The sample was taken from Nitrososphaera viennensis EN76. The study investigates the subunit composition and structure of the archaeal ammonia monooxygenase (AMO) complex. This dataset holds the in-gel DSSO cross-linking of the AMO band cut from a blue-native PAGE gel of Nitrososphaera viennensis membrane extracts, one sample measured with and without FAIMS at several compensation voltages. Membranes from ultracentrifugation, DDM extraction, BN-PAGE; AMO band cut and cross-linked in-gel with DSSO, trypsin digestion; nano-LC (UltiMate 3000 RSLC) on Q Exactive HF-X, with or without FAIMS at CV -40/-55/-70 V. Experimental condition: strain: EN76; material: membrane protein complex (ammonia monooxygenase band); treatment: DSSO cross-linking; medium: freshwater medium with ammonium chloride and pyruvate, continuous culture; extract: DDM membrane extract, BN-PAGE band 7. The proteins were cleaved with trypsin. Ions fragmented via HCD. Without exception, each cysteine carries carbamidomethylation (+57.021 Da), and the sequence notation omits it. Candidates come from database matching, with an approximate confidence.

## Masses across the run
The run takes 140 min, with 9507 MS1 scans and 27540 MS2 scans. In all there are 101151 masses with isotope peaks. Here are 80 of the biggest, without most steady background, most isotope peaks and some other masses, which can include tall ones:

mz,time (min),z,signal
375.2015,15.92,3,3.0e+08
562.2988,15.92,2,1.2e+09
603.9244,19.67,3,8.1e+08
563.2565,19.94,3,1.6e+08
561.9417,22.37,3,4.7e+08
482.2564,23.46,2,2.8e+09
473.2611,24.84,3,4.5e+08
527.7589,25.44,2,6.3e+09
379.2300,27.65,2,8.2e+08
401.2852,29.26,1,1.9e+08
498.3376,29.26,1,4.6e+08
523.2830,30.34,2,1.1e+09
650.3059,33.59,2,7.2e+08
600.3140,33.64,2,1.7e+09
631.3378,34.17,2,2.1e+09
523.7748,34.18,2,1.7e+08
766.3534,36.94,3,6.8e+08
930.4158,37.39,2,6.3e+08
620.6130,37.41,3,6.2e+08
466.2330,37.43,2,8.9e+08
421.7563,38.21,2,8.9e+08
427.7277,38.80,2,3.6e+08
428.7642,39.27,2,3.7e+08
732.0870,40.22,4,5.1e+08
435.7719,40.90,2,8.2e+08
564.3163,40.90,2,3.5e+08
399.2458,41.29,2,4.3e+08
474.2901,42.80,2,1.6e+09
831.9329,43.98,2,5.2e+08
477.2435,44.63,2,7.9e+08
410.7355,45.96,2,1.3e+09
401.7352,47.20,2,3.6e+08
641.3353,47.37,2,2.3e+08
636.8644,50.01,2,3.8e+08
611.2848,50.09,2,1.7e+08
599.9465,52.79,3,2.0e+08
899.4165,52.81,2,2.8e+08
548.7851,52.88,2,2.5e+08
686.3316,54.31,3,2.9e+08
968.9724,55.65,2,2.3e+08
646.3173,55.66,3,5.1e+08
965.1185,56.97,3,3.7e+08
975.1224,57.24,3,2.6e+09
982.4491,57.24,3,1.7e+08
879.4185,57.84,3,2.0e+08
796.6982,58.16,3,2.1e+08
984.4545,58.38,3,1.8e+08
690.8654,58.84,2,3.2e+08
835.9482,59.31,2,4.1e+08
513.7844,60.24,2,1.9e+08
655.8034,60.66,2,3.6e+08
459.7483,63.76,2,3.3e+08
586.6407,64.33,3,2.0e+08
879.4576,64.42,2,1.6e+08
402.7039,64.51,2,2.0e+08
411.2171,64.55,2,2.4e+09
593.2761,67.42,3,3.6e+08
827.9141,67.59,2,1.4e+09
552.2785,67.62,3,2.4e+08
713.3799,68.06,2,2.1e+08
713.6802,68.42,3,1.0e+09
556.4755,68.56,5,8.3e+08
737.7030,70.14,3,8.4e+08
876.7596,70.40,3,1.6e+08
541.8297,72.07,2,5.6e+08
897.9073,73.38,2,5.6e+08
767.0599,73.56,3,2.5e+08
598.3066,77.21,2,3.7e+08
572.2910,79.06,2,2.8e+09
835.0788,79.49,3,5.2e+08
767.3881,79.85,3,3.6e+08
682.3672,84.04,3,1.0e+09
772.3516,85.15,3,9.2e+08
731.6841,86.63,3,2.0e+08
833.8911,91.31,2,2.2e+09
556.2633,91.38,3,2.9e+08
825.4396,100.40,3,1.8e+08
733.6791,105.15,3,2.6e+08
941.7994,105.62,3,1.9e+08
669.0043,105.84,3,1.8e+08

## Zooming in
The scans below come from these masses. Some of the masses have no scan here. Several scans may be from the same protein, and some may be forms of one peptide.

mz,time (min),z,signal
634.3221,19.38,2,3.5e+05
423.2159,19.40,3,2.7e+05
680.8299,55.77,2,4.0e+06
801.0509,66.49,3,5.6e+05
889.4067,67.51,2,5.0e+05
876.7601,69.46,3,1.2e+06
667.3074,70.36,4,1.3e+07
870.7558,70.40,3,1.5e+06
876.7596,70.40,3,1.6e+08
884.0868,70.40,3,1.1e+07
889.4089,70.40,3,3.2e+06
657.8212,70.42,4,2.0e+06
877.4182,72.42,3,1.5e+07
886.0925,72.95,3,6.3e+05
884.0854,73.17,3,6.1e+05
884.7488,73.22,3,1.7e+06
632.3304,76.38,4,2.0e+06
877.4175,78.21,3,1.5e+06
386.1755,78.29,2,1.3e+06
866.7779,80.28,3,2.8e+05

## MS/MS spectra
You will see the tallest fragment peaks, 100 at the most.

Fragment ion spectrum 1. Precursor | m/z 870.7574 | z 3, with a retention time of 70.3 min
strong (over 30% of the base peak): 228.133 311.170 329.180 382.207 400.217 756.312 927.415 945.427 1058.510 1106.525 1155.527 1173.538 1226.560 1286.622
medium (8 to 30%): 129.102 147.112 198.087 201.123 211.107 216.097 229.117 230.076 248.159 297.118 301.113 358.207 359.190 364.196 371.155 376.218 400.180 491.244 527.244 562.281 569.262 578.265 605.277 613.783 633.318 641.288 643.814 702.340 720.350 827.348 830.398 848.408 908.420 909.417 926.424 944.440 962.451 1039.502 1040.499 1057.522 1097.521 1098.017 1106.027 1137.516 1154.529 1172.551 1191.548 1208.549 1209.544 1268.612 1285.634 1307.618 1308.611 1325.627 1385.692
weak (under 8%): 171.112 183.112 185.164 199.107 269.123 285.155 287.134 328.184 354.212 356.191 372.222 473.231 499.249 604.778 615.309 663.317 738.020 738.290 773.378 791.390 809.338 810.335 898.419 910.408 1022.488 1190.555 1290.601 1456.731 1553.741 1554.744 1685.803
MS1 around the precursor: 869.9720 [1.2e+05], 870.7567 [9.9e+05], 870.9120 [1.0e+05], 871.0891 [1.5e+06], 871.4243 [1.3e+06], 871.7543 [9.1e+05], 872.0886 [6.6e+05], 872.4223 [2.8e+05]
Peptide: no confident match

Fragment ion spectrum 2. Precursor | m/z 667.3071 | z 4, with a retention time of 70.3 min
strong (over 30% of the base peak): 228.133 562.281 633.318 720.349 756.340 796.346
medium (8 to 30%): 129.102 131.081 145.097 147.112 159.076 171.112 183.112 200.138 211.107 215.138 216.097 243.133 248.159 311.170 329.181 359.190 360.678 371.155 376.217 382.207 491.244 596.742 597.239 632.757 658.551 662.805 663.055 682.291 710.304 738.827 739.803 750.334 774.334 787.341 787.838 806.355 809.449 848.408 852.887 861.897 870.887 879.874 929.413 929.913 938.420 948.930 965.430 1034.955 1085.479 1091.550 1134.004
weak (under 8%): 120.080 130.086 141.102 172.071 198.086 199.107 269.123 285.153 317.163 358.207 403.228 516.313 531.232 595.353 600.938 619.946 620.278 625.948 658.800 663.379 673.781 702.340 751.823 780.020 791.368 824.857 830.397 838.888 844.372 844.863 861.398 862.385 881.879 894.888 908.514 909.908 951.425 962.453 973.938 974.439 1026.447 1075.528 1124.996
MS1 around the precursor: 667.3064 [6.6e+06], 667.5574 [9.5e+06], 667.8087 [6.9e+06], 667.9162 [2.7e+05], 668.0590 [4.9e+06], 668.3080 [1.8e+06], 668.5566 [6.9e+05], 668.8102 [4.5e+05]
Peptide: INTAPTGDGVNDAVIDLNGASAADQTK, carrying a calcium ion in place of two protons (+37.947 Da) at an undetermined site
P(correct): 0.90
Other possibilities: n/a
Protein: Uncharacterized protein (NVIE_016740, A0A060HS03)
Fragment assignments: 720.349 = y7; 562.281 = y5; 633.318 = y6; 228.133 = b2; 848.408 = y9; 311.170 = b3-H2O; 491.244 = y4; 329.181 = b3; 131.081 = int TG-CO; 216.097 = int NT; 1134.004 = y23^2; 211.107 = b2-NH3; 870.887 = y17^2; 248.159 = y2; 147.112 = y1; 159.076 = int TG; 382.207 = b4-H2O; 376.217 = y3; 1085.479 = y22^2; 129.102 = y1-H2O; 359.190 = y3-NH3; 948.930 = y19^2; 1034.955 = y21^2; 360.678 = y7^2; 171.112 = int AV; 662.805 = p-H2O^4; 200.138 = a2; 371.155 = int PTGD; 663.055 = p-NH3^4; 962.453 = y10; 130.086 = y1-NH3; 198.086 = int NT-H2O; 172.071 = int NG; 1026.447 = y21-NH3^2; 199.107 = int PT; 358.207 = y3-H2O; 702.340 = y7-H2O; 1075.528 = y11; 1124.996 = y23-H2O^2; 317.163 = y6^2; 830.397 = y9-H2O; 285.153 = int LNG

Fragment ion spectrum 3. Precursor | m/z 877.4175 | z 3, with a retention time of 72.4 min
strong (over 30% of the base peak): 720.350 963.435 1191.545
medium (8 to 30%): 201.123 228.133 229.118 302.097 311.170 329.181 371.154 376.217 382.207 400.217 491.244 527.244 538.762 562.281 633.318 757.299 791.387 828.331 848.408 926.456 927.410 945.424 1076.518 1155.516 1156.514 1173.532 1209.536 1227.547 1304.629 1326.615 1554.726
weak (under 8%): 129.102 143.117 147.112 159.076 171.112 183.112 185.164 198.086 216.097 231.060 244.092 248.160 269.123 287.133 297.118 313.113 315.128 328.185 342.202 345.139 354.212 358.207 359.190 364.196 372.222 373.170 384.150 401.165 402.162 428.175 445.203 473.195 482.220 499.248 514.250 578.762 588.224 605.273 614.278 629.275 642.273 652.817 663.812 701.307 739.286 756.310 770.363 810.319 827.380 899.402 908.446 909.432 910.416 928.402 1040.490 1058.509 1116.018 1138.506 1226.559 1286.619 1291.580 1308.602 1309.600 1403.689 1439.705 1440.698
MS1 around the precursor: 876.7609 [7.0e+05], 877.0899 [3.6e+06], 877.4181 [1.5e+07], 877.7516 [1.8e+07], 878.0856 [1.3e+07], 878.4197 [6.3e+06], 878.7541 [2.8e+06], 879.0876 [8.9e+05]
Compared with scan 2, the neutral mass is about 35.97 Da lighter. The peaks in common include scan 2's y1, y2, y3, y4, y5, y6, y7 and y9. Moved by the same mass, divided by the ion's charge: that scan's y23^2 to 1116.018.
Peptide: INTAPTGDGVN[+0.9840]DAVIDLN[+0.9840]GASAADQTK
P(correct): 0.75
Other possibilities: n/a
Protein: Uncharacterized protein (NVIE_016740, A0A060HS03), if the peptide is right
Fragment assignments: 963.435 = y10; 1191.545 = y12; 720.350 = y7; 848.408 = y9; 1304.629 = y13; 1227.547 = b13; 1076.518 = y11; 382.207 = b4-H2O; 791.387 = y8; 1156.514 = b12; 329.181 = b3; 311.170 = b3-H2O; 400.217 = b4; 1326.615 = b14; 633.318 = y6; 562.281 = y5; 228.133 = b2; 201.123 = int ID-CO; 229.118 = int ID; 491.244 = y4; 926.456 = b10; 538.762 = y11^2; 371.154 = int PTGD; 376.217 = y3; 527.244 = int PTGDGV; 1173.532 = y12-H2O; 302.097 = int N[+0.9840]DA; 1209.536 = b13-H2O; 945.424 = y10-H2O; 1554.726 = b16; 1309.600 = b14-H2O+i; 401.165 = int VN[+0.9840]DA; 248.160 = y2; 1308.602 = b14-H2O; 1116.018 = y23^2; 1286.619 = y13-H2O; 909.432 = b10-NH3; 231.060 = int N[+0.9840]D; 1058.509 = y11-H2O; 359.190 = y3-NH3; 328.185 = int VID; 216.097 = int NT; 908.446 = b10-H2O; 770.363 = b8; 358.207 = y3-H2O; 244.092 = int DQ; 827.380 = b9; 147.112 = y1; 1138.506 = b12-H2O; 198.086 = int NT-H2O; 269.123 = int NTA-H2O; 171.112 = int AV; 287.133 = int NTA; 652.817 = y13^2; 1440.698 = b15+i; 1403.689 = y14; 482.220 = y10^2; 1439.705 = b15; 143.117 = int AV-CO; 428.175 = int PTGDG; 315.128 = int ADQ; 372.222 = a4; 129.102 = y1-H2O; 345.139 = int DQT; 159.076 = int TG; 342.202 = int IDL

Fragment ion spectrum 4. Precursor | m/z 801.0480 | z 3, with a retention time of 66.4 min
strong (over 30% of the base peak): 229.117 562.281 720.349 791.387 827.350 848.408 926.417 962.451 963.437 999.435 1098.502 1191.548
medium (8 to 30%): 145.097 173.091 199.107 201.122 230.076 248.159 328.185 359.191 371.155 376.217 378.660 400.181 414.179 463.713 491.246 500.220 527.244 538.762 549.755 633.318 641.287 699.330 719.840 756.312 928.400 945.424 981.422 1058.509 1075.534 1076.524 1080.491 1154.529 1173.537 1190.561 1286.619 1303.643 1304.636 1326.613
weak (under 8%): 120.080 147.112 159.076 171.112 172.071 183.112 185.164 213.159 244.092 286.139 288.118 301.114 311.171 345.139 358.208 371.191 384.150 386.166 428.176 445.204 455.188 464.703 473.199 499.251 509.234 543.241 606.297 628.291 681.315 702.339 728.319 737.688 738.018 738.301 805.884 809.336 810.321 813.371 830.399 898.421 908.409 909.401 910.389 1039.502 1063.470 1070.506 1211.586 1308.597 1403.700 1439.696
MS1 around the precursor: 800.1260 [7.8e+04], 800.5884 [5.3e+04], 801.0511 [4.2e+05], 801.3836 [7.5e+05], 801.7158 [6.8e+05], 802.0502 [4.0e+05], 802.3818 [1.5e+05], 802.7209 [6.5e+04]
Relative to scan 2, the neutral mass is about 265.08 Da lighter. The peaks in common include that scan's y3, y4, y5, y6, y7, y9, y10 and y11.
Peptide: TAPTGDGVNDAVIDLNGASAADQTK
P(correct): 0.99
Other possibilities: n/a
Protein: Uncharacterized protein (NVIE_016740, A0A060HS03)
Fragment assignments: 720.349 = y7; 848.408 = y9; 999.435 = b11; 1098.502 = b12; 962.451 = y10; 229.117 = int ID; 562.281 = y5; 791.387 = y8; 633.318 = y6; 1326.613 = b14; 928.400 = b10; 491.246 = y4; 1173.537 = y12-NH3; 145.097 = a2; 1190.561 = y12; 201.122 = int ID-CO; 1080.491 = b12-H2O; 945.424 = y10-NH3; 981.422 = b11-H2O; 173.091 = b2; 371.155 = int PTGD; 376.217 = y3; 527.244 = int PTGDGV; 699.330 = b8; 248.159 = y2; 1286.619 = y13-NH3; 1058.509 = y11-NH3; 1075.534 = y11; 1303.643 = y13; 400.181 = int VNDA; 230.076 = int ND; 359.191 = y3-NH3; 328.185 = int VID; 199.107 = int PT; 910.389 = b10-H2O; 681.315 = b8-H2O; 147.112 = y1; 301.114 = int NDA; 1211.586 = b13; 358.208 = y3-H2O; 345.139 = int DQT; 213.159 = int VI; 1070.506 = a12; 185.164 = int VI-CO; 702.339 = y7-H2O; 386.166 = int DGVN; 171.112 = int AV; 244.092 = int DQ; 543.241 = b6; 159.076 = int TG; 371.191 = b4; 428.176 = int PTGDG; 813.371 = b9; 286.139 = int DAV; 830.399 = y9-H2O; 1308.597 = b14-H2O; 1439.696 = b15; 172.071 = int NG

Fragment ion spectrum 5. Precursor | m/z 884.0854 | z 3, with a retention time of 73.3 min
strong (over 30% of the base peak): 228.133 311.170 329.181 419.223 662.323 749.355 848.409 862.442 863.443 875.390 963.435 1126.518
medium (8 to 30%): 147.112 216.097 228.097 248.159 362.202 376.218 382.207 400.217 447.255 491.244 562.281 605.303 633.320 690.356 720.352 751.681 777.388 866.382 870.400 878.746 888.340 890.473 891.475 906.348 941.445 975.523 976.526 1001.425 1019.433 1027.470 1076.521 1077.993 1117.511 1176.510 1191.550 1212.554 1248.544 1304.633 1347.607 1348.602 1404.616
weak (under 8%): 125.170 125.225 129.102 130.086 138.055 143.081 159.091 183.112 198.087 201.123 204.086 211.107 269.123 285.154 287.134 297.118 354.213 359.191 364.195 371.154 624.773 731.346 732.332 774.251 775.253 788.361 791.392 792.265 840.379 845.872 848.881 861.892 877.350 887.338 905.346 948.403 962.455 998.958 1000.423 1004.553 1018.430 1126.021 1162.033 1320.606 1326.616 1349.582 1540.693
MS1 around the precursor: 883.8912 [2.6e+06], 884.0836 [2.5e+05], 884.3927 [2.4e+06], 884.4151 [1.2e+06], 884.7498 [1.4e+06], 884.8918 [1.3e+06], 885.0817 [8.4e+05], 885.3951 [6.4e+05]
Compared with scan 2, the neutral mass is about 15.96 Da lighter. Recurring here: scan 2's y2, y3, y4, y5, y6, y7, y9 and y10. Shifted by that mass, divided by the ion's charge: scan 2's y23^2 to 1126.021.
Peptide: INTAPTGDGVNDAVIDLNGASAADQTK with a sodium ion in place of a proton (+21.982 Da); the site is not settled
P(correct): 0.90
Other possibilities: n/a
Protein: Uncharacterized protein (NVIE_016740, A0A060HS03)
Fragment assignments: 228.133 = b2; 311.170 = b3-H2O; 848.409 = y9; 329.181 = b3; 382.207 = b4-H2O; 248.159 = y2; 147.112 = y1; 1348.602 = b14+i; 1117.511 = y23-NH3^2; 720.352 = y7; 400.217 = b4; 216.097 = int GAS; 1347.607 = b14; 376.218 = y3; 633.320 = y6; 562.281 = y5; 1248.544 = b13; 491.244 = y4; 129.102 = y1-H2O; 962.455 = y10; 1126.021 = y23^2; 211.107 = b2-NH3; 791.392 = y8; 269.123 = int NTA-H2O; 130.086 = y1-NH3; 198.087 = int GAS-H2O; 285.154 = int LNG; 287.134 = int NTA; 359.191 = y3-NH3

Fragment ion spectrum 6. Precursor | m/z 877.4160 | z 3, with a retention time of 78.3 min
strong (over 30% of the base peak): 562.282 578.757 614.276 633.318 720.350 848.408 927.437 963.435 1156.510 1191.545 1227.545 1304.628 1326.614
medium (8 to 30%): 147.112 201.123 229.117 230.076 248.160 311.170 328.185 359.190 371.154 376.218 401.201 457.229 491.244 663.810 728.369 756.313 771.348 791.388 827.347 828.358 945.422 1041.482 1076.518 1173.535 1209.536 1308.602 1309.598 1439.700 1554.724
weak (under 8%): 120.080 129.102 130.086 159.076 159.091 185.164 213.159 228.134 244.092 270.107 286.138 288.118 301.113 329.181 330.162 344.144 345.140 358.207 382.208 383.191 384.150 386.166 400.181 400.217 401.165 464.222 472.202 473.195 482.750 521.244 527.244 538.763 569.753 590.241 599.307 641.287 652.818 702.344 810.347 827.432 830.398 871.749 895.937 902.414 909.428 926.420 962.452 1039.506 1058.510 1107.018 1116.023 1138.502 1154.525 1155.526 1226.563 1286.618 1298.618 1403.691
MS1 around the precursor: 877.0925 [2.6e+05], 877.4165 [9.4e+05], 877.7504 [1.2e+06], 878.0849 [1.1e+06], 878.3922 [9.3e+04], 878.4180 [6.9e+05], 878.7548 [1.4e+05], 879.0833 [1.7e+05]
Peptide: unknown

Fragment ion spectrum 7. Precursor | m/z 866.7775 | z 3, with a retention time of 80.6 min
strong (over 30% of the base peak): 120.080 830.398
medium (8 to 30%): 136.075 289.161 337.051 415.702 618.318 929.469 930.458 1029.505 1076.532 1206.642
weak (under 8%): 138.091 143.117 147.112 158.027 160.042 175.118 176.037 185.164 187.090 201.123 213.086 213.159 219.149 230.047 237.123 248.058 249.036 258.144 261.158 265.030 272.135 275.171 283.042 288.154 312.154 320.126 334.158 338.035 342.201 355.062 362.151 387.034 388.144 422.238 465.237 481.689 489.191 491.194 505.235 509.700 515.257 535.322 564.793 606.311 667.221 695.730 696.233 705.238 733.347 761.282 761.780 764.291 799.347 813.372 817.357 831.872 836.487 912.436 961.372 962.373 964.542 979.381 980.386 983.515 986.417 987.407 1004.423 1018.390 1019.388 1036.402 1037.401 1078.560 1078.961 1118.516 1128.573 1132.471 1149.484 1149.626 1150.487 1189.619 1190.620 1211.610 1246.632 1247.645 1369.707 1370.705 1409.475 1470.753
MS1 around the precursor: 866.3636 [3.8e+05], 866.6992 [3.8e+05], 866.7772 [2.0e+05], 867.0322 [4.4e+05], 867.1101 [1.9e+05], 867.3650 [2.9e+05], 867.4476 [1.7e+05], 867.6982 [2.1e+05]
Peptide: ELK[+72.0211]DGDSIVVTYGGQQSTILFQK
P(correct): 0.25
Other possibilities: n/a
Protein: Uncharacterized protein (NVIE_016740, A0A060HS03), if the peptide is right
Fragment assignments: 120.080 = F immonium; 1029.505 = b9; 1206.642 = y11; 136.075 = Y immonium; 138.091 = y2^2; 535.322 = y4; 912.436 = b8-H2O; 422.238 = y3; 1128.573 = b10; 817.357 = b7; 515.257 = b9^2; 836.487 = y7; 1190.620 = y11-NH3+i; 1470.753 = y13; 147.112 = y1; 275.171 = y2; 1189.619 = y11-NH3; 1370.705 = y12+i; 1149.626 = y10; 1211.610 = b11-H2O; 1369.707 = y12; 964.542 = y8; 606.311 = b11-H2O^2; 258.144 = y2-NH3; 564.793 = b10^2; 799.347 = b7-H2O; 983.515 = y18-H2O^2

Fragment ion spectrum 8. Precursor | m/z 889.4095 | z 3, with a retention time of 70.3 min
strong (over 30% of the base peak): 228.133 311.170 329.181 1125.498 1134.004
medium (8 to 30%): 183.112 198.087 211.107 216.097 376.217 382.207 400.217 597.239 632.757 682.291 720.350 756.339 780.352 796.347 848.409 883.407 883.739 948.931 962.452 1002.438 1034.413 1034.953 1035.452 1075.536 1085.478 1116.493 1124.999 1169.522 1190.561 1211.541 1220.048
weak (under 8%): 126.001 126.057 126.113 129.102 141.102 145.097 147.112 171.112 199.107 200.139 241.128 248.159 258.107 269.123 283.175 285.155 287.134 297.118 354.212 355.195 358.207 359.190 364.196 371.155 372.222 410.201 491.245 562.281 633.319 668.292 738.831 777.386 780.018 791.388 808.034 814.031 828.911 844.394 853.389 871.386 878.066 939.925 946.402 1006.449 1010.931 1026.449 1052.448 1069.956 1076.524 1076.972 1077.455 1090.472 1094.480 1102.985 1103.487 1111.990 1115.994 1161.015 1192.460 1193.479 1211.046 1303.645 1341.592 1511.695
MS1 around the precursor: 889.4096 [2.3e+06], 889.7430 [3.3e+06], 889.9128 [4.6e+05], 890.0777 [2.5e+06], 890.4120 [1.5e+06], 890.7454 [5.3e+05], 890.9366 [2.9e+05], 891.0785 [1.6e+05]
The same neutral mass as scan 2, at another charge and at about the same time. The peaks in common include that scan's y7, y9, y10, y11, y19^2, y21^2, y22^2 and y23^2.
Peptide: INTAPTGDGVNDAVIDLNGASAADQTK with a calcium ion in place of two protons (+37.947 Da); the site is not settled
P(correct): 0.90
Other possibilities: n/a
Protein: Uncharacterized protein (NVIE_016740, A0A060HS03)
Fragment assignments: 1134.004 = y23^2; 228.133 = b2; 1125.498 = y23-NH3^2; 311.170 = b3-H2O; 329.181 = b3; 382.207 = b4-H2O; 1124.999 = y23-H2O^2; 883.739 = p-NH3^3; 948.931 = y19^2; 216.097 = int NT; 848.409 = y9; 1035.452 = y21^2+i; 1220.048 = y25^2; 1075.536 = y11; 1169.522 = y24^2; 962.452 = y10; 400.217 = b4; 1034.953 = y21^2; 376.217 = y3; 1190.561 = y12; 211.107 = b2-NH3; 780.352 = y24^3+i; 1085.478 = y22^2; 198.087 = int NT-H2O; 1211.541 = y25-NH3^2; 720.350 = y7; 883.407 = p-H2O^3; 269.123 = int NTA-H2O; 285.155 = int LNG; 371.155 = int PTGD; 1161.015 = y24-NH3^2; 200.139 = a2; 939.925 = y19-H2O^2; 491.245 = y4; 359.190 = y3-NH3; 358.207 = y3-H2O; 1303.645 = y13; 1076.972 = y22-NH3^2; 287.134 = int NTA; 562.281 = y5; 248.159 = y2; 1026.449 = y21-NH3^2; 171.112 = int AV; 633.319 = y6; 1211.046 = y25-H2O^2; 147.112 = y1; 258.107 = int AAD; 1006.449 = y20^2; 780.018 = y24^3; 1193.479 = b12; 372.222 = a4; 199.107 = int PT; 129.102 = y1-H2O; 791.388 = y8

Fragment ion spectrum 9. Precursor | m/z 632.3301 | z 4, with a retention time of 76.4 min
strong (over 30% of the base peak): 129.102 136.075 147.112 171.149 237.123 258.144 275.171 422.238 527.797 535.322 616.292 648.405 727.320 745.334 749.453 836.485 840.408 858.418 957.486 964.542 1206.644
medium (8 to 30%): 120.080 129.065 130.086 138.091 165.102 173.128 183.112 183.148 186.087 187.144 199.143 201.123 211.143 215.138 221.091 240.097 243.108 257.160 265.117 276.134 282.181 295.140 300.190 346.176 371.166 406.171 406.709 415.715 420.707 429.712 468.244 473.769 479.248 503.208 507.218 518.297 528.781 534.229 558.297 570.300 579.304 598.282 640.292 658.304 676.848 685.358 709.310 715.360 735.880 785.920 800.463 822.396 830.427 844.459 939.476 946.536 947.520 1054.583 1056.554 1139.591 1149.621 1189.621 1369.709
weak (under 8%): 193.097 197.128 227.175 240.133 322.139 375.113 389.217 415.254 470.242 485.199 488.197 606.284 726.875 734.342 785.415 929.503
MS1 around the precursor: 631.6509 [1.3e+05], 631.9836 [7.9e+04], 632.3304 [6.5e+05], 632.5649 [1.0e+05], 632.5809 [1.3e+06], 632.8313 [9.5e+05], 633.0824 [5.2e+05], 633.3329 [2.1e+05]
Peptide: ELKDGDSIVVTYGGQQSTILFQK
P(correct): 0.99
Other possibilities: n/a
Protein: Uncharacterized protein (NVIE_016740, A0A060HS03)
Fragment assignments: 858.418 = b8; 535.322 = y4; 136.075 = Y immonium; 422.238 = y3; 836.485 = y7; 237.123 = int TY-CO; 745.334 = b7; 957.486 = b9; 840.408 = b8-H2O; 749.453 = y6; 1206.644 = y11; 727.320 = b7-H2O; 129.102 = y1-H2O; 648.405 = y5; 275.171 = y2; 147.112 = y1; 964.542 = y8; 258.144 = y2-NH3; 171.149 = int VV-CO; 201.123 = int SI; 939.476 = b9-H2O; 120.080 = F immonium; 685.358 = y12^2; 947.520 = y8-NH3; 173.128 = int SI-CO; 257.160 = y2-H2O; 199.143 = int VV; 265.117 = int TY; 215.138 = a2; 243.108 = int GGQ; 479.248 = b9^2; 735.880 = y13^2; 276.134 = int FQ; 406.171 = int YGGQ; 640.292 = b6-H2O; 570.300 = b11-H2O^2; 1056.554 = b10; 282.181 = int SIV-H2O; 186.087 = int GQ; 130.086 = y1-NH3; 1189.621 = y11-NH3; 1369.709 = y12; 221.091 = int YG; 429.712 = b8^2; 1149.621 = y10; 1139.591 = b11-H2O; 420.707 = b8-H2O^2; 300.190 = int SIV; 468.244 = b4-H2O; 658.304 = b6; 371.166 = int GGQQ; 579.304 = b11^2; 183.112 = int SI-H2O; 676.848 = y12-NH3^2; 138.091 = y2^2; 528.781 = b10^2; 946.536 = y8-H2O; 473.769 = y8-H2O^2; 830.427 = a8; 785.920 = y14^2+i; 518.297 = y4-NH3; 322.139 = int TYG; 726.875 = y13-H2O^2; 375.113 = int DGDS; 470.242 = b9-H2O^2; 193.097 = int YG-CO; 389.217 = int LFQ; 227.175 = int IL; 785.415 = y14^2; 415.254 = int STIL

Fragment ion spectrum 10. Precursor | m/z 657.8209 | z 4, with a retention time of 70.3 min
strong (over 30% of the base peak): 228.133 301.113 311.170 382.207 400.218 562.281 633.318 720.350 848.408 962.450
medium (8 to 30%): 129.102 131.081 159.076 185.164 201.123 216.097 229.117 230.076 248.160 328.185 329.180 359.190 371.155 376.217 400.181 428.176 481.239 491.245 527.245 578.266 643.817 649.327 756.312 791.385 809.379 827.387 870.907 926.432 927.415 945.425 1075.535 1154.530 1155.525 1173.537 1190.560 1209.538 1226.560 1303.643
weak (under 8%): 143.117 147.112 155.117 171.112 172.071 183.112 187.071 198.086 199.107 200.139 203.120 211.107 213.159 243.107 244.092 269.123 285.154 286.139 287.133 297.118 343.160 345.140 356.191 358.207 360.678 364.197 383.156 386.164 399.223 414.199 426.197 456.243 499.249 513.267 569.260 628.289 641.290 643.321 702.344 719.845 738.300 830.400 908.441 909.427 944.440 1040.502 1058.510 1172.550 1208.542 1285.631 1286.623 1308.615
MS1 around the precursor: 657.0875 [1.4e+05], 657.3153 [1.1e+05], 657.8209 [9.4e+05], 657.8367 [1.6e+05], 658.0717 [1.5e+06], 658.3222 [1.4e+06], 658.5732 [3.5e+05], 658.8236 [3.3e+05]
Compared with scan 5, the neutral mass is about 21.98 Da lighter. Shared peaks include that scan's y3, y4, y5, y6, y7, y8, y9 and y10. Shifted by that mass: scan 5's b13 to 1226.560.
Peptide: INTAPTGDGVNDAVIDLNGASAADQTK
P(correct): 0.99
Other possibilities: n/a
Protein: Uncharacterized protein (NVIE_016740, A0A060HS03)
Fragment assignments: 720.350 = y7; 562.281 = y5; 848.408 = y9; 633.318 = y6; 962.450 = y10; 301.113 = int NDA; 228.133 = b2; 382.207 = b4-H2O; 311.170 = b3-H2O; 400.218 = b4; 230.076 = int ND; 827.387 = b9; 329.180 = b3; 1190.560 = y12; 400.181 = int VNDA; 229.117 = int ID; 491.245 = y4; 791.385 = y8; 371.155 = int PTGD; 201.123 = int ID-CO; 1303.643 = y13; 129.102 = y1-H2O; 1173.537 = y12-NH3; 809.379 = b9-H2O; 185.164 = int VI-CO; 328.185 = int VID; 1155.525 = b12; 159.076 = int TG; 945.425 = y10-NH3; 376.217 = y3; 248.160 = y2; 1226.560 = b13; 643.817 = y13-NH3^2; 428.176 = int PTGDG; 527.245 = int PTGDGV; 1075.535 = y11; 216.097 = int NT; 131.081 = int TG-CO; 359.190 = y3-NH3; 1209.538 = b13-NH3; 360.678 = y7^2; 286.139 = int DAV; 171.112 = int AV; 909.427 = b10-NH3; 1208.542 = b13-H2O; 643.321 = y13-H2O^2; 1058.510 = y11-NH3; 187.071 = int DA; 1172.550 = y12-H2O; 908.441 = b10-H2O; 147.112 = y1; 285.154 = int LNG; 211.107 = b2-NH3; 200.139 = a2; 1286.623 = y13-NH3; 944.440 = y10-H2O; 269.123 = int NTA-H2O; 702.344 = y7-H2O; 143.117 = int AV-CO; 213.159 = int VI; 358.207 = y3-H2O; 399.223 = int DAVI; 343.160 = int DLN; 172.071 = int NG; 287.133 = int NTA; 198.086 = int NT-H2O; 345.140 = int DQT; 243.107 = int NGA; 386.164 = int DGVN; 199.107 = int PT; 830.400 = y9-H2O; 456.243 = int IDLN; 356.191 = int LNGA; 244.092 = int DQ; 1040.502 = b11; 1285.631 = y13-H2O

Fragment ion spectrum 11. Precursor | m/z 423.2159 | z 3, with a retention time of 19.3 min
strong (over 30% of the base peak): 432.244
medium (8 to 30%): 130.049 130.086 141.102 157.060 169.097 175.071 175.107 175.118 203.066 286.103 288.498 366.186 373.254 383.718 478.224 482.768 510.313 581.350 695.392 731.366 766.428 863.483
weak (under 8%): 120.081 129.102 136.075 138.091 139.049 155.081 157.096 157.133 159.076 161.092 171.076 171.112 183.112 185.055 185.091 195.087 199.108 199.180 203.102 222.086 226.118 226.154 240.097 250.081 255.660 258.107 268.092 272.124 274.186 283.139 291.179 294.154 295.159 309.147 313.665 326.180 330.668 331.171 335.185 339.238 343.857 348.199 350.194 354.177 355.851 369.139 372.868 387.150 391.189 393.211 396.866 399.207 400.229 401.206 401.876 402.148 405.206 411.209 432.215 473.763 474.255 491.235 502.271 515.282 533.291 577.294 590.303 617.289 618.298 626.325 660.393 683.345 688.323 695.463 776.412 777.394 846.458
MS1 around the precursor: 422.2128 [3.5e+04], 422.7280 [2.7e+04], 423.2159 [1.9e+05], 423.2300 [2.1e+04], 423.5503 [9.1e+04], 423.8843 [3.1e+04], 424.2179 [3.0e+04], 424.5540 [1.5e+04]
Peptide: DSTTPANAHVVR
P(correct): 0.99
Other possibilities: n/a
Protein: Uncharacterized protein (NVIE_016740, A0A060HS03)
Fragment assignments: 432.244 = y8^2; 175.071 = a2; 766.428 = y7; 695.392 = y6; 863.483 = y8; 510.313 = y4; 482.768 = y9^2; 383.718 = y7^2; 175.118 = y1; 373.254 = y3; 175.107 = int TT-CO; 203.066 = b2; 581.350 = y5; 286.103 = b3-H2O; 141.102 = int PA-CO; 169.097 = int PA; 185.091 = int TT-H2O; 274.186 = y2; 348.199 = y6^2; 283.139 = int PAN; 255.660 = y4^2; 203.102 = int TT; 185.055 = b2-H2O; 491.235 = int PANAH; 473.763 = y9-H2O^2; 354.177 = int PANA; 590.303 = int PANAHV; 171.112 = int TP-CO; 199.108 = int TP; 387.150 = b4-H2O; 291.179 = y5^2; 533.291 = y10^2; 474.255 = y9-NH3^2; 846.458 = y8-NH3

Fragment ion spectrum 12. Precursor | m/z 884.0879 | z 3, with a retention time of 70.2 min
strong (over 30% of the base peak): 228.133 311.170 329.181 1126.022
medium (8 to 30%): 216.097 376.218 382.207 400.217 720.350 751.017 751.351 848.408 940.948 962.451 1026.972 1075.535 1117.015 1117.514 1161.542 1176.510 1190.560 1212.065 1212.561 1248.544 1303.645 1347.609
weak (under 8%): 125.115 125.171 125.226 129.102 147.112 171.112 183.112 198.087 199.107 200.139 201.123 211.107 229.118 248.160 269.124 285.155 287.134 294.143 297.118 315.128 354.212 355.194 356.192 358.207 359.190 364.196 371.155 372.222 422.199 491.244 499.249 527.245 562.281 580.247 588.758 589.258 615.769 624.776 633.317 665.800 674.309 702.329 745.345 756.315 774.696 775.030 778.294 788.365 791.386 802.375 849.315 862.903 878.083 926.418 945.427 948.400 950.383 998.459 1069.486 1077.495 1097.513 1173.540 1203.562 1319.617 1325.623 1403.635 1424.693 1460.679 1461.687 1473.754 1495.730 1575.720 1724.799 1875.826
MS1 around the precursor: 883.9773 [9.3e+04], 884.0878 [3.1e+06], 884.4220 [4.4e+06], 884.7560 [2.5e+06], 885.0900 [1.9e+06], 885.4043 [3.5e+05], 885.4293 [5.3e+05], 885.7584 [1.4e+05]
The same precursor as scan 5, but 3 min earlier. A modification may sit on another residue here, which would move the fragments between the two sites. The peaks in common include scan 5's y4, y5, y6, y7, y8, y9, y10 and y23^2.
Peptide: INTAPTGDGVNDAVIDLNGASAADQTK and a sodium ion in place of a proton (+21.982 Da), position not fixed by the fragments
P(correct): 0.90
Other possibilities: n/a
Protein: Uncharacterized protein (NVIE_016740, A0A060HS03)
Fragment assignments: 1126.022 = y23^2; 228.133 = b2; 311.170 = b3-H2O; 329.181 = b3; 382.207 = b4-H2O; 962.451 = y10; 1212.561 = y25^2+i; 848.408 = y9; 1117.514 = y23-NH3^2; 1190.560 = y12; 720.350 = y7; 1075.535 = y11; 1212.065 = y25^2; 940.948 = y19^2; 1347.609 = b14; 400.217 = b4; 216.097 = int NT; 1303.645 = y13; 1161.542 = y24^2; 1248.544 = b13; 376.218 = y3; 1117.015 = y23-H2O^2; 1026.972 = y21^2; 491.244 = y4; 1077.495 = y22^2; 562.281 = y5; 791.386 = y8; 633.317 = y6; 198.087 = int NT-H2O; 211.107 = b2-NH3; 371.155 = int PTGD; 1325.623 = p^2; 285.155 = int LNG; 248.160 = y2; 359.190 = y3-NH3; 269.124 = int NTA-H2O; 1575.720 = b16; 775.030 = y24^3+i; 878.083 = p-H2O^3; 358.207 = y3-H2O; 200.139 = a2; 287.134 = int NTA; 147.112 = y1; 1319.617 = a14; 862.903 = y17^2; 171.112 = int AV; 1173.540 = y12-NH3; 998.459 = y20^2; 199.107 = int PT; 372.222 = a4; 1473.754 = y15; 356.192 = int LNGA; 1724.799 = y17; 201.123 = int ID-CO; 129.102 = y1-H2O; 527.245 = int PTGDGV; 774.696 = y24^3; 229.118 = int ID; 945.427 = y10-NH3; 315.128 = int ADQ

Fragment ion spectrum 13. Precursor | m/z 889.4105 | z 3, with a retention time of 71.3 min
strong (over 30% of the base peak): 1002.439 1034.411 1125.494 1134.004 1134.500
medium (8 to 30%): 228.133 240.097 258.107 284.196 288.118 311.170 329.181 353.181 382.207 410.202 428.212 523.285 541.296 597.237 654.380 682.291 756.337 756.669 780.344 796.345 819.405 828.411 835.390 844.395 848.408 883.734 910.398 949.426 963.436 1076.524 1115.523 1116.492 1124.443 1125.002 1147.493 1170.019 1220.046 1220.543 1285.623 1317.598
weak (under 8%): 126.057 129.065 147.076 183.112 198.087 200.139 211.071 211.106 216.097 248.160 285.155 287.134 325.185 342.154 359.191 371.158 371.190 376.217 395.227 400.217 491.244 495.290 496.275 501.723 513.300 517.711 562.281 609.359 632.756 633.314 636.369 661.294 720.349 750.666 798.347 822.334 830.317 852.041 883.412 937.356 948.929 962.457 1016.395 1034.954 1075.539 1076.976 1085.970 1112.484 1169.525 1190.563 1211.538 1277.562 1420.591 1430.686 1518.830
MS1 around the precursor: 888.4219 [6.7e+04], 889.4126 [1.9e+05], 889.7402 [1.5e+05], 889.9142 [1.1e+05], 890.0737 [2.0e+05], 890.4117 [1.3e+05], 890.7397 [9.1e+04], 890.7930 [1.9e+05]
Compared with scan 10, the neutral mass is about 37.96 Da heavier. Shared peaks include that scan's y4, y5, y6, y7, y9, y10, y11 and y12.
Peptide: INTAPTGDGVNDAVIDLNGASAADQTK with a potassium ion in place of a proton (+37.956 Da) (unlocalised)
P(correct): 0.90
Other possibilities: n/a
Protein: Uncharacterized protein (NVIE_016740, A0A060HS03)
Fragment assignments: 1134.500 = y23^2+i; 1134.004 = y23^2; 1125.494 = y23-NH3^2; 228.133 = b2; 258.107 = int AAD; 329.181 = b3; 848.408 = y9; 311.170 = b3-H2O; 382.207 = b4-H2O; 1220.543 = y25^2+i; 883.734 = p-NH3^3; 1170.019 = y24^2+i; 949.426 = y19^2+i; 284.196 = int AVI; 1125.002 = y23-H2O^2; 1285.623 = y13-H2O; 1220.046 = y25^2; 216.097 = int GAS; 371.190 = int TAPT; 720.349 = y7; 400.217 = b4; 883.412 = p-H2O^3; 376.217 = y3; 948.929 = y19^2; 211.106 = b2-NH3; 1211.538 = y25-NH3^2; 1190.563 = y12; 1075.539 = y11; 1076.976 = y22-NH3^2; 1169.525 = y24^2; 962.457 = y10; 491.244 = y4; 359.191 = y3-NH3; 285.155 = int LNG; 287.134 = int NTA; 562.281 = y5; 248.160 = y2; 200.139 = a2; 198.087 = int GAS-H2O; 1034.954 = y21^2; 633.314 = y6

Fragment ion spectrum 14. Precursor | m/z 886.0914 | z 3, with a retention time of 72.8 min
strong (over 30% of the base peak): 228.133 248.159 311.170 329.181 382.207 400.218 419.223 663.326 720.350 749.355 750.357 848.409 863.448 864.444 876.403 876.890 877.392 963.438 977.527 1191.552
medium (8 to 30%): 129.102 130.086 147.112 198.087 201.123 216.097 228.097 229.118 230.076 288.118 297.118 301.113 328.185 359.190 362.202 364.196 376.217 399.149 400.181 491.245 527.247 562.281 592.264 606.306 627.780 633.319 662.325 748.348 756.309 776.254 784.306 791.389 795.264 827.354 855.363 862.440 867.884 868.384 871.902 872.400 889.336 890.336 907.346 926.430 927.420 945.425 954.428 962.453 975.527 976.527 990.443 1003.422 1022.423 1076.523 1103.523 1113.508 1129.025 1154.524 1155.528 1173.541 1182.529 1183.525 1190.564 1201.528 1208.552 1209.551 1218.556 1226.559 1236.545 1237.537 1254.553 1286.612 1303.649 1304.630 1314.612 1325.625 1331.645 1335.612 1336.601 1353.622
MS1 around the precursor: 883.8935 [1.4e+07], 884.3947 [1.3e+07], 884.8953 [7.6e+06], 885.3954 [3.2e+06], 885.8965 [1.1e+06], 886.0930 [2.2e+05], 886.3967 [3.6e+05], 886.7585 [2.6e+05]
Compared with scan 10, this peptide measures about 28.00 Da heavier. The peaks in common include that scan's y5, y6, y7, y8, y9, y10, y12 and y13. Moved by the same mass: that scan's b12 to 1183.525, b13 to 1254.553.
Peptide: INTAPT[+27.9949]GDGVNDAVIDLNGASAADQTK
P(correct): 0.80
Other possibilities: n/a
Protein: Uncharacterized protein (NVIE_016740, A0A060HS03), if the peptide is right
Fragment assignments: 720.350 = y7; 382.207 = b4-H2O; 848.409 = y9; 248.159 = y2; 400.218 = b4; 228.133 = b2; 329.181 = b3; 311.170 = b3-H2O; 962.453 = y10; 491.245 = y4; 562.281 = y5; 1254.553 = b13; 1190.564 = y12; 1183.525 = b12; 147.112 = y1; 1226.559 = a13; 1353.622 = b14; 129.102 = y1-H2O; 633.319 = y6; 1303.649 = y13; 791.389 = y8; 376.217 = y3; 230.076 = int GDG; 1129.025 = y23^2; 216.097 = int GAS; 1173.541 = y12-NH3; 400.181 = int VNDA; 1237.537 = b13-NH3; 130.086 = y1-NH3; 1155.528 = a12; 359.190 = y3-NH3; 399.149 = int PT[+27.9949]GD; 1325.625 = a14; 1336.601 = b14-NH3; 945.425 = y10-NH3; 198.087 = int GAS-H2O; 1335.612 = b14-H2O; 301.113 = int NDA; 328.185 = int VID; 1286.612 = y13-NH3; 1236.545 = b13-H2O

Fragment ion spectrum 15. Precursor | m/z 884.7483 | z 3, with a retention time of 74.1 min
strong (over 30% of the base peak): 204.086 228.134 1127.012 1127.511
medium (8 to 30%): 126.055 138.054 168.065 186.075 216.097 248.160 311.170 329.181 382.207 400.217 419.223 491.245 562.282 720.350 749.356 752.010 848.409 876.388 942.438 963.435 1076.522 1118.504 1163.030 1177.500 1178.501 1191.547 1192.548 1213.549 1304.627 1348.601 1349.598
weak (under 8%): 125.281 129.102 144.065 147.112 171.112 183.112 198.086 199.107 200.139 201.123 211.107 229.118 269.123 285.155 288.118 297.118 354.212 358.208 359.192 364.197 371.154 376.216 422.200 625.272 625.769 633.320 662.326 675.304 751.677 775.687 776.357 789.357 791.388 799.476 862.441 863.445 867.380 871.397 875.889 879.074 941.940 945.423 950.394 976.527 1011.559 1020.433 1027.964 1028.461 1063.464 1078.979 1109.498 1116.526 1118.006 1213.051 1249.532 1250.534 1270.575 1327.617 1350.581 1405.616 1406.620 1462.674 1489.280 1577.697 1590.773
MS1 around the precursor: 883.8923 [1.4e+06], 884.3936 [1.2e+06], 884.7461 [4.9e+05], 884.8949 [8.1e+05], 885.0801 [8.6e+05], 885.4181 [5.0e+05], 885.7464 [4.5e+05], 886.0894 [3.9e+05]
Relative to scan 10, the neutral mass is about 23.97 Da heavier. The peaks in common include scan 10's y2, y3, y4, y5, y6, y7, y8 and y9.
Peptide: INTAPTGDGVNDAVIDLNGASAADQTK with an aluminium ion in place of three protons (+23.958 Da) (unlocalised)
P(correct): 0.90
Other possibilities: n/a
Protein: Uncharacterized protein (NVIE_016740, A0A060HS03)
Fragment assignments: 1127.012 = y23^2; 228.134 = b2; 329.181 = b3; 311.170 = b3-H2O; 848.409 = y9; 382.207 = b4-H2O; 720.350 = y7; 1118.504 = y23-NH3^2; 1349.598 = b14; 942.438 = y19^2+i; 248.160 = y2; 400.217 = b4; 216.097 = int GAS; 491.245 = y4; 562.282 = y5; 1028.461 = y21^2+i; 633.320 = y6; 198.086 = int GAS-H2O; 147.112 = y1; 376.216 = y3; 791.388 = y8; 941.940 = y19^2; 371.154 = int PTGD; 211.107 = b2-NH3; 879.074 = p-NH3^3; 1577.697 = b16; 129.102 = y1-H2O; 1118.006 = y23-H2O^2; 358.208 = y3-H2O; 359.192 = y3-NH3; 945.423 = y10-NH3; 285.155 = int LNG; 200.139 = a2; 1462.674 = b15; 1027.964 = y21^2; 1213.051 = y25^2

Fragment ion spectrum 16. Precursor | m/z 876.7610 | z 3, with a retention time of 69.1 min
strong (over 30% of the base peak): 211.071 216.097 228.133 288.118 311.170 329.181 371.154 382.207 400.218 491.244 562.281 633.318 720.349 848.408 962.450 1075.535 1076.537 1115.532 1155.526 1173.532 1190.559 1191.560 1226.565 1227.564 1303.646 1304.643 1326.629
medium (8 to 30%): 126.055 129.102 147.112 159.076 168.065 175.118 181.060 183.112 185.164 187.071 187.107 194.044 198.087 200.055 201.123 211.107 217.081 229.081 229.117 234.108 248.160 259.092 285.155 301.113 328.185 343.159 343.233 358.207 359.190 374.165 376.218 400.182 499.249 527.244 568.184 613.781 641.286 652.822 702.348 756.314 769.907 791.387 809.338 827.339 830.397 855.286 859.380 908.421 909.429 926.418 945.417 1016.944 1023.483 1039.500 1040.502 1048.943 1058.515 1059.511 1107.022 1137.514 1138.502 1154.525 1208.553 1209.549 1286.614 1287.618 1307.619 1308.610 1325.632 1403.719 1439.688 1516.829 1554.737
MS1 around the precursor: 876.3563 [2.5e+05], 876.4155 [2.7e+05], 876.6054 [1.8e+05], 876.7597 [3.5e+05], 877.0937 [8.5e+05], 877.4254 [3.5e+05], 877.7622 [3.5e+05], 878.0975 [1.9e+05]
Same neutral mass as scan 10, in a different charge state. Recurring here: scan 10's y6, y7, y8, y9, y10, y11, y12 and y13.
Peptide: INTAPTGDGVNDAVIDLNGASAADQTK
P(correct): 0.99
Other possibilities: n/a
Protein: Uncharacterized protein (NVIE_016740, A0A060HS03)
Fragment assignments: 962.450 = y10; 848.408 = y9; 1191.560 = y12+i; 720.349 = y7; 382.207 = b4-H2O; 1190.559 = y12; 311.170 = b3-H2O; 329.181 = b3; 228.133 = b2; 1304.643 = y13+i; 400.218 = b4; 1227.564 = b13+i; 633.318 = y6; 1155.526 = b12; 562.281 = y5; 1303.646 = y13; 1226.565 = b13; 491.244 = y4; 1326.629 = b14+i; 371.154 = int PTGD; 1173.532 = y12-NH3; 216.097 = int NT; 1076.537 = y11+i; 1075.535 = y11; 229.117 = int ID; 791.387 = y8; 1325.632 = b14; 376.218 = y3; 198.087 = int NT-H2O; 201.123 = int ID-CO; 248.160 = y2; 1040.502 = b11; 1287.618 = y13-NH3+i; 945.417 = y10-NH3; 527.244 = int PTGDGV; 328.185 = int VID; 1308.610 = b14-NH3; 159.076 = int TG; 1209.549 = b13-H2O+i; 400.182 = int VNDA; 909.429 = b10-NH3; 1286.614 = y13-NH3; 343.159 = int DLN; 147.112 = y1; 301.113 = int NDA; 129.102 = y1-H2O; 359.190 = y3-NH3; 1307.619 = b14-H2O; 1208.553 = b13-H2O; 358.207 = y3-H2O; 1059.511 = y11-NH3+i; 830.397 = y9-H2O; 285.155 = int LNG; 187.071 = int DA; 1058.515 = y11-NH3; 211.107 = b2-NH3; 1137.514 = b12-H2O; 1138.502 = b12-NH3

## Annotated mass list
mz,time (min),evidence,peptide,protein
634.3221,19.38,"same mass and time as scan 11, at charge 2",DSTTPANAHVVR,Uncharacterized protein (A0A060HS03)
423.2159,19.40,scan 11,DSTTPANAHVVR,Uncharacterized protein (A0A060HS03)
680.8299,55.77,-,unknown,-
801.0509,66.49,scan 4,TAPTGDGVNDAVIDLNGASAADQTK,Uncharacterized protein (A0A060HS03)
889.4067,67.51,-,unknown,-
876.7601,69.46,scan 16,INTAPTGDGVNDAVIDLNGASAADQTK,Uncharacterized protein (A0A060HS03)
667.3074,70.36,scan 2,INTAPTGDGVNDAVIDLNGASAADQTK + a calcium ion in place of two protons (+37.947 Da) (site open),Uncharacterized protein (A0A060HS03)
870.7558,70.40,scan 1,unknown,-
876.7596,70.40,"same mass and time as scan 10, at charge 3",INTAPTGDGVNDAVIDLNGASAADQTK,Uncharacterized protein (A0A060HS03)
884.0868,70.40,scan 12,"INTAPTGDGVNDAVIDLNGASAADQTK, carrying a sodium ion in place of a proton (+21.982 Da) at an undetermined site",Uncharacterized protein (A0A060HS03)
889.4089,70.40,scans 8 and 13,INTAPTGDGVNDAVIDLNGASAADQTK + a calcium ion in place of two protons (+37.947 Da) (site open),Uncharacterized protein (A0A060HS03)
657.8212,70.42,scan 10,INTAPTGDGVNDAVIDLNGASAADQTK,Uncharacterized protein (A0A060HS03)
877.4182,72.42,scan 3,INTAPTGDGVN[+0.9840]DAVIDLN[+0.9840]GASAADQTK (uncertain),"Uncharacterized protein (A0A060HS03), if the peptide is right"
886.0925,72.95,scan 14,INTAPT[+27.9949]GDGVNDAVIDLNGASAADQTK (uncertain),"Uncharacterized protein (A0A060HS03), if the peptide is right"
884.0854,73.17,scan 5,"INTAPTGDGVNDAVIDLNGASAADQTK and a sodium ion in place of a proton (+21.982 Da), position not fixed by the fragments",Uncharacterized protein (A0A060HS03)
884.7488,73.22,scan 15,INTAPTGDGVNDAVIDLNGASAADQTK with an aluminium ion in place of three protons (+23.958 Da) (unlocalised),Uncharacterized protein (A0A060HS03)
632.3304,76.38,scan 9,ELKDGDSIVVTYGGQQSTILFQK,Uncharacterized protein (A0A060HS03)
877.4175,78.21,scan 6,unknown,-
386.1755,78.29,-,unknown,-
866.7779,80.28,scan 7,ELK[+72.0211]DGDSIVVTYGGQQSTILFQK (only a guess),"Uncharacterized protein (A0A060HS03), if the peptide is right"

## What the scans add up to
- Scans 2, 4, 5, 8, 9, 10, 11, 12, 13, 15 and 16: 4 peptides of Uncharacterized protein (NVIE_016740, A0A060HS03). These scans cover residues 129-190 of its 1202 residues. Scans 3, 7 and 14 may belong here too.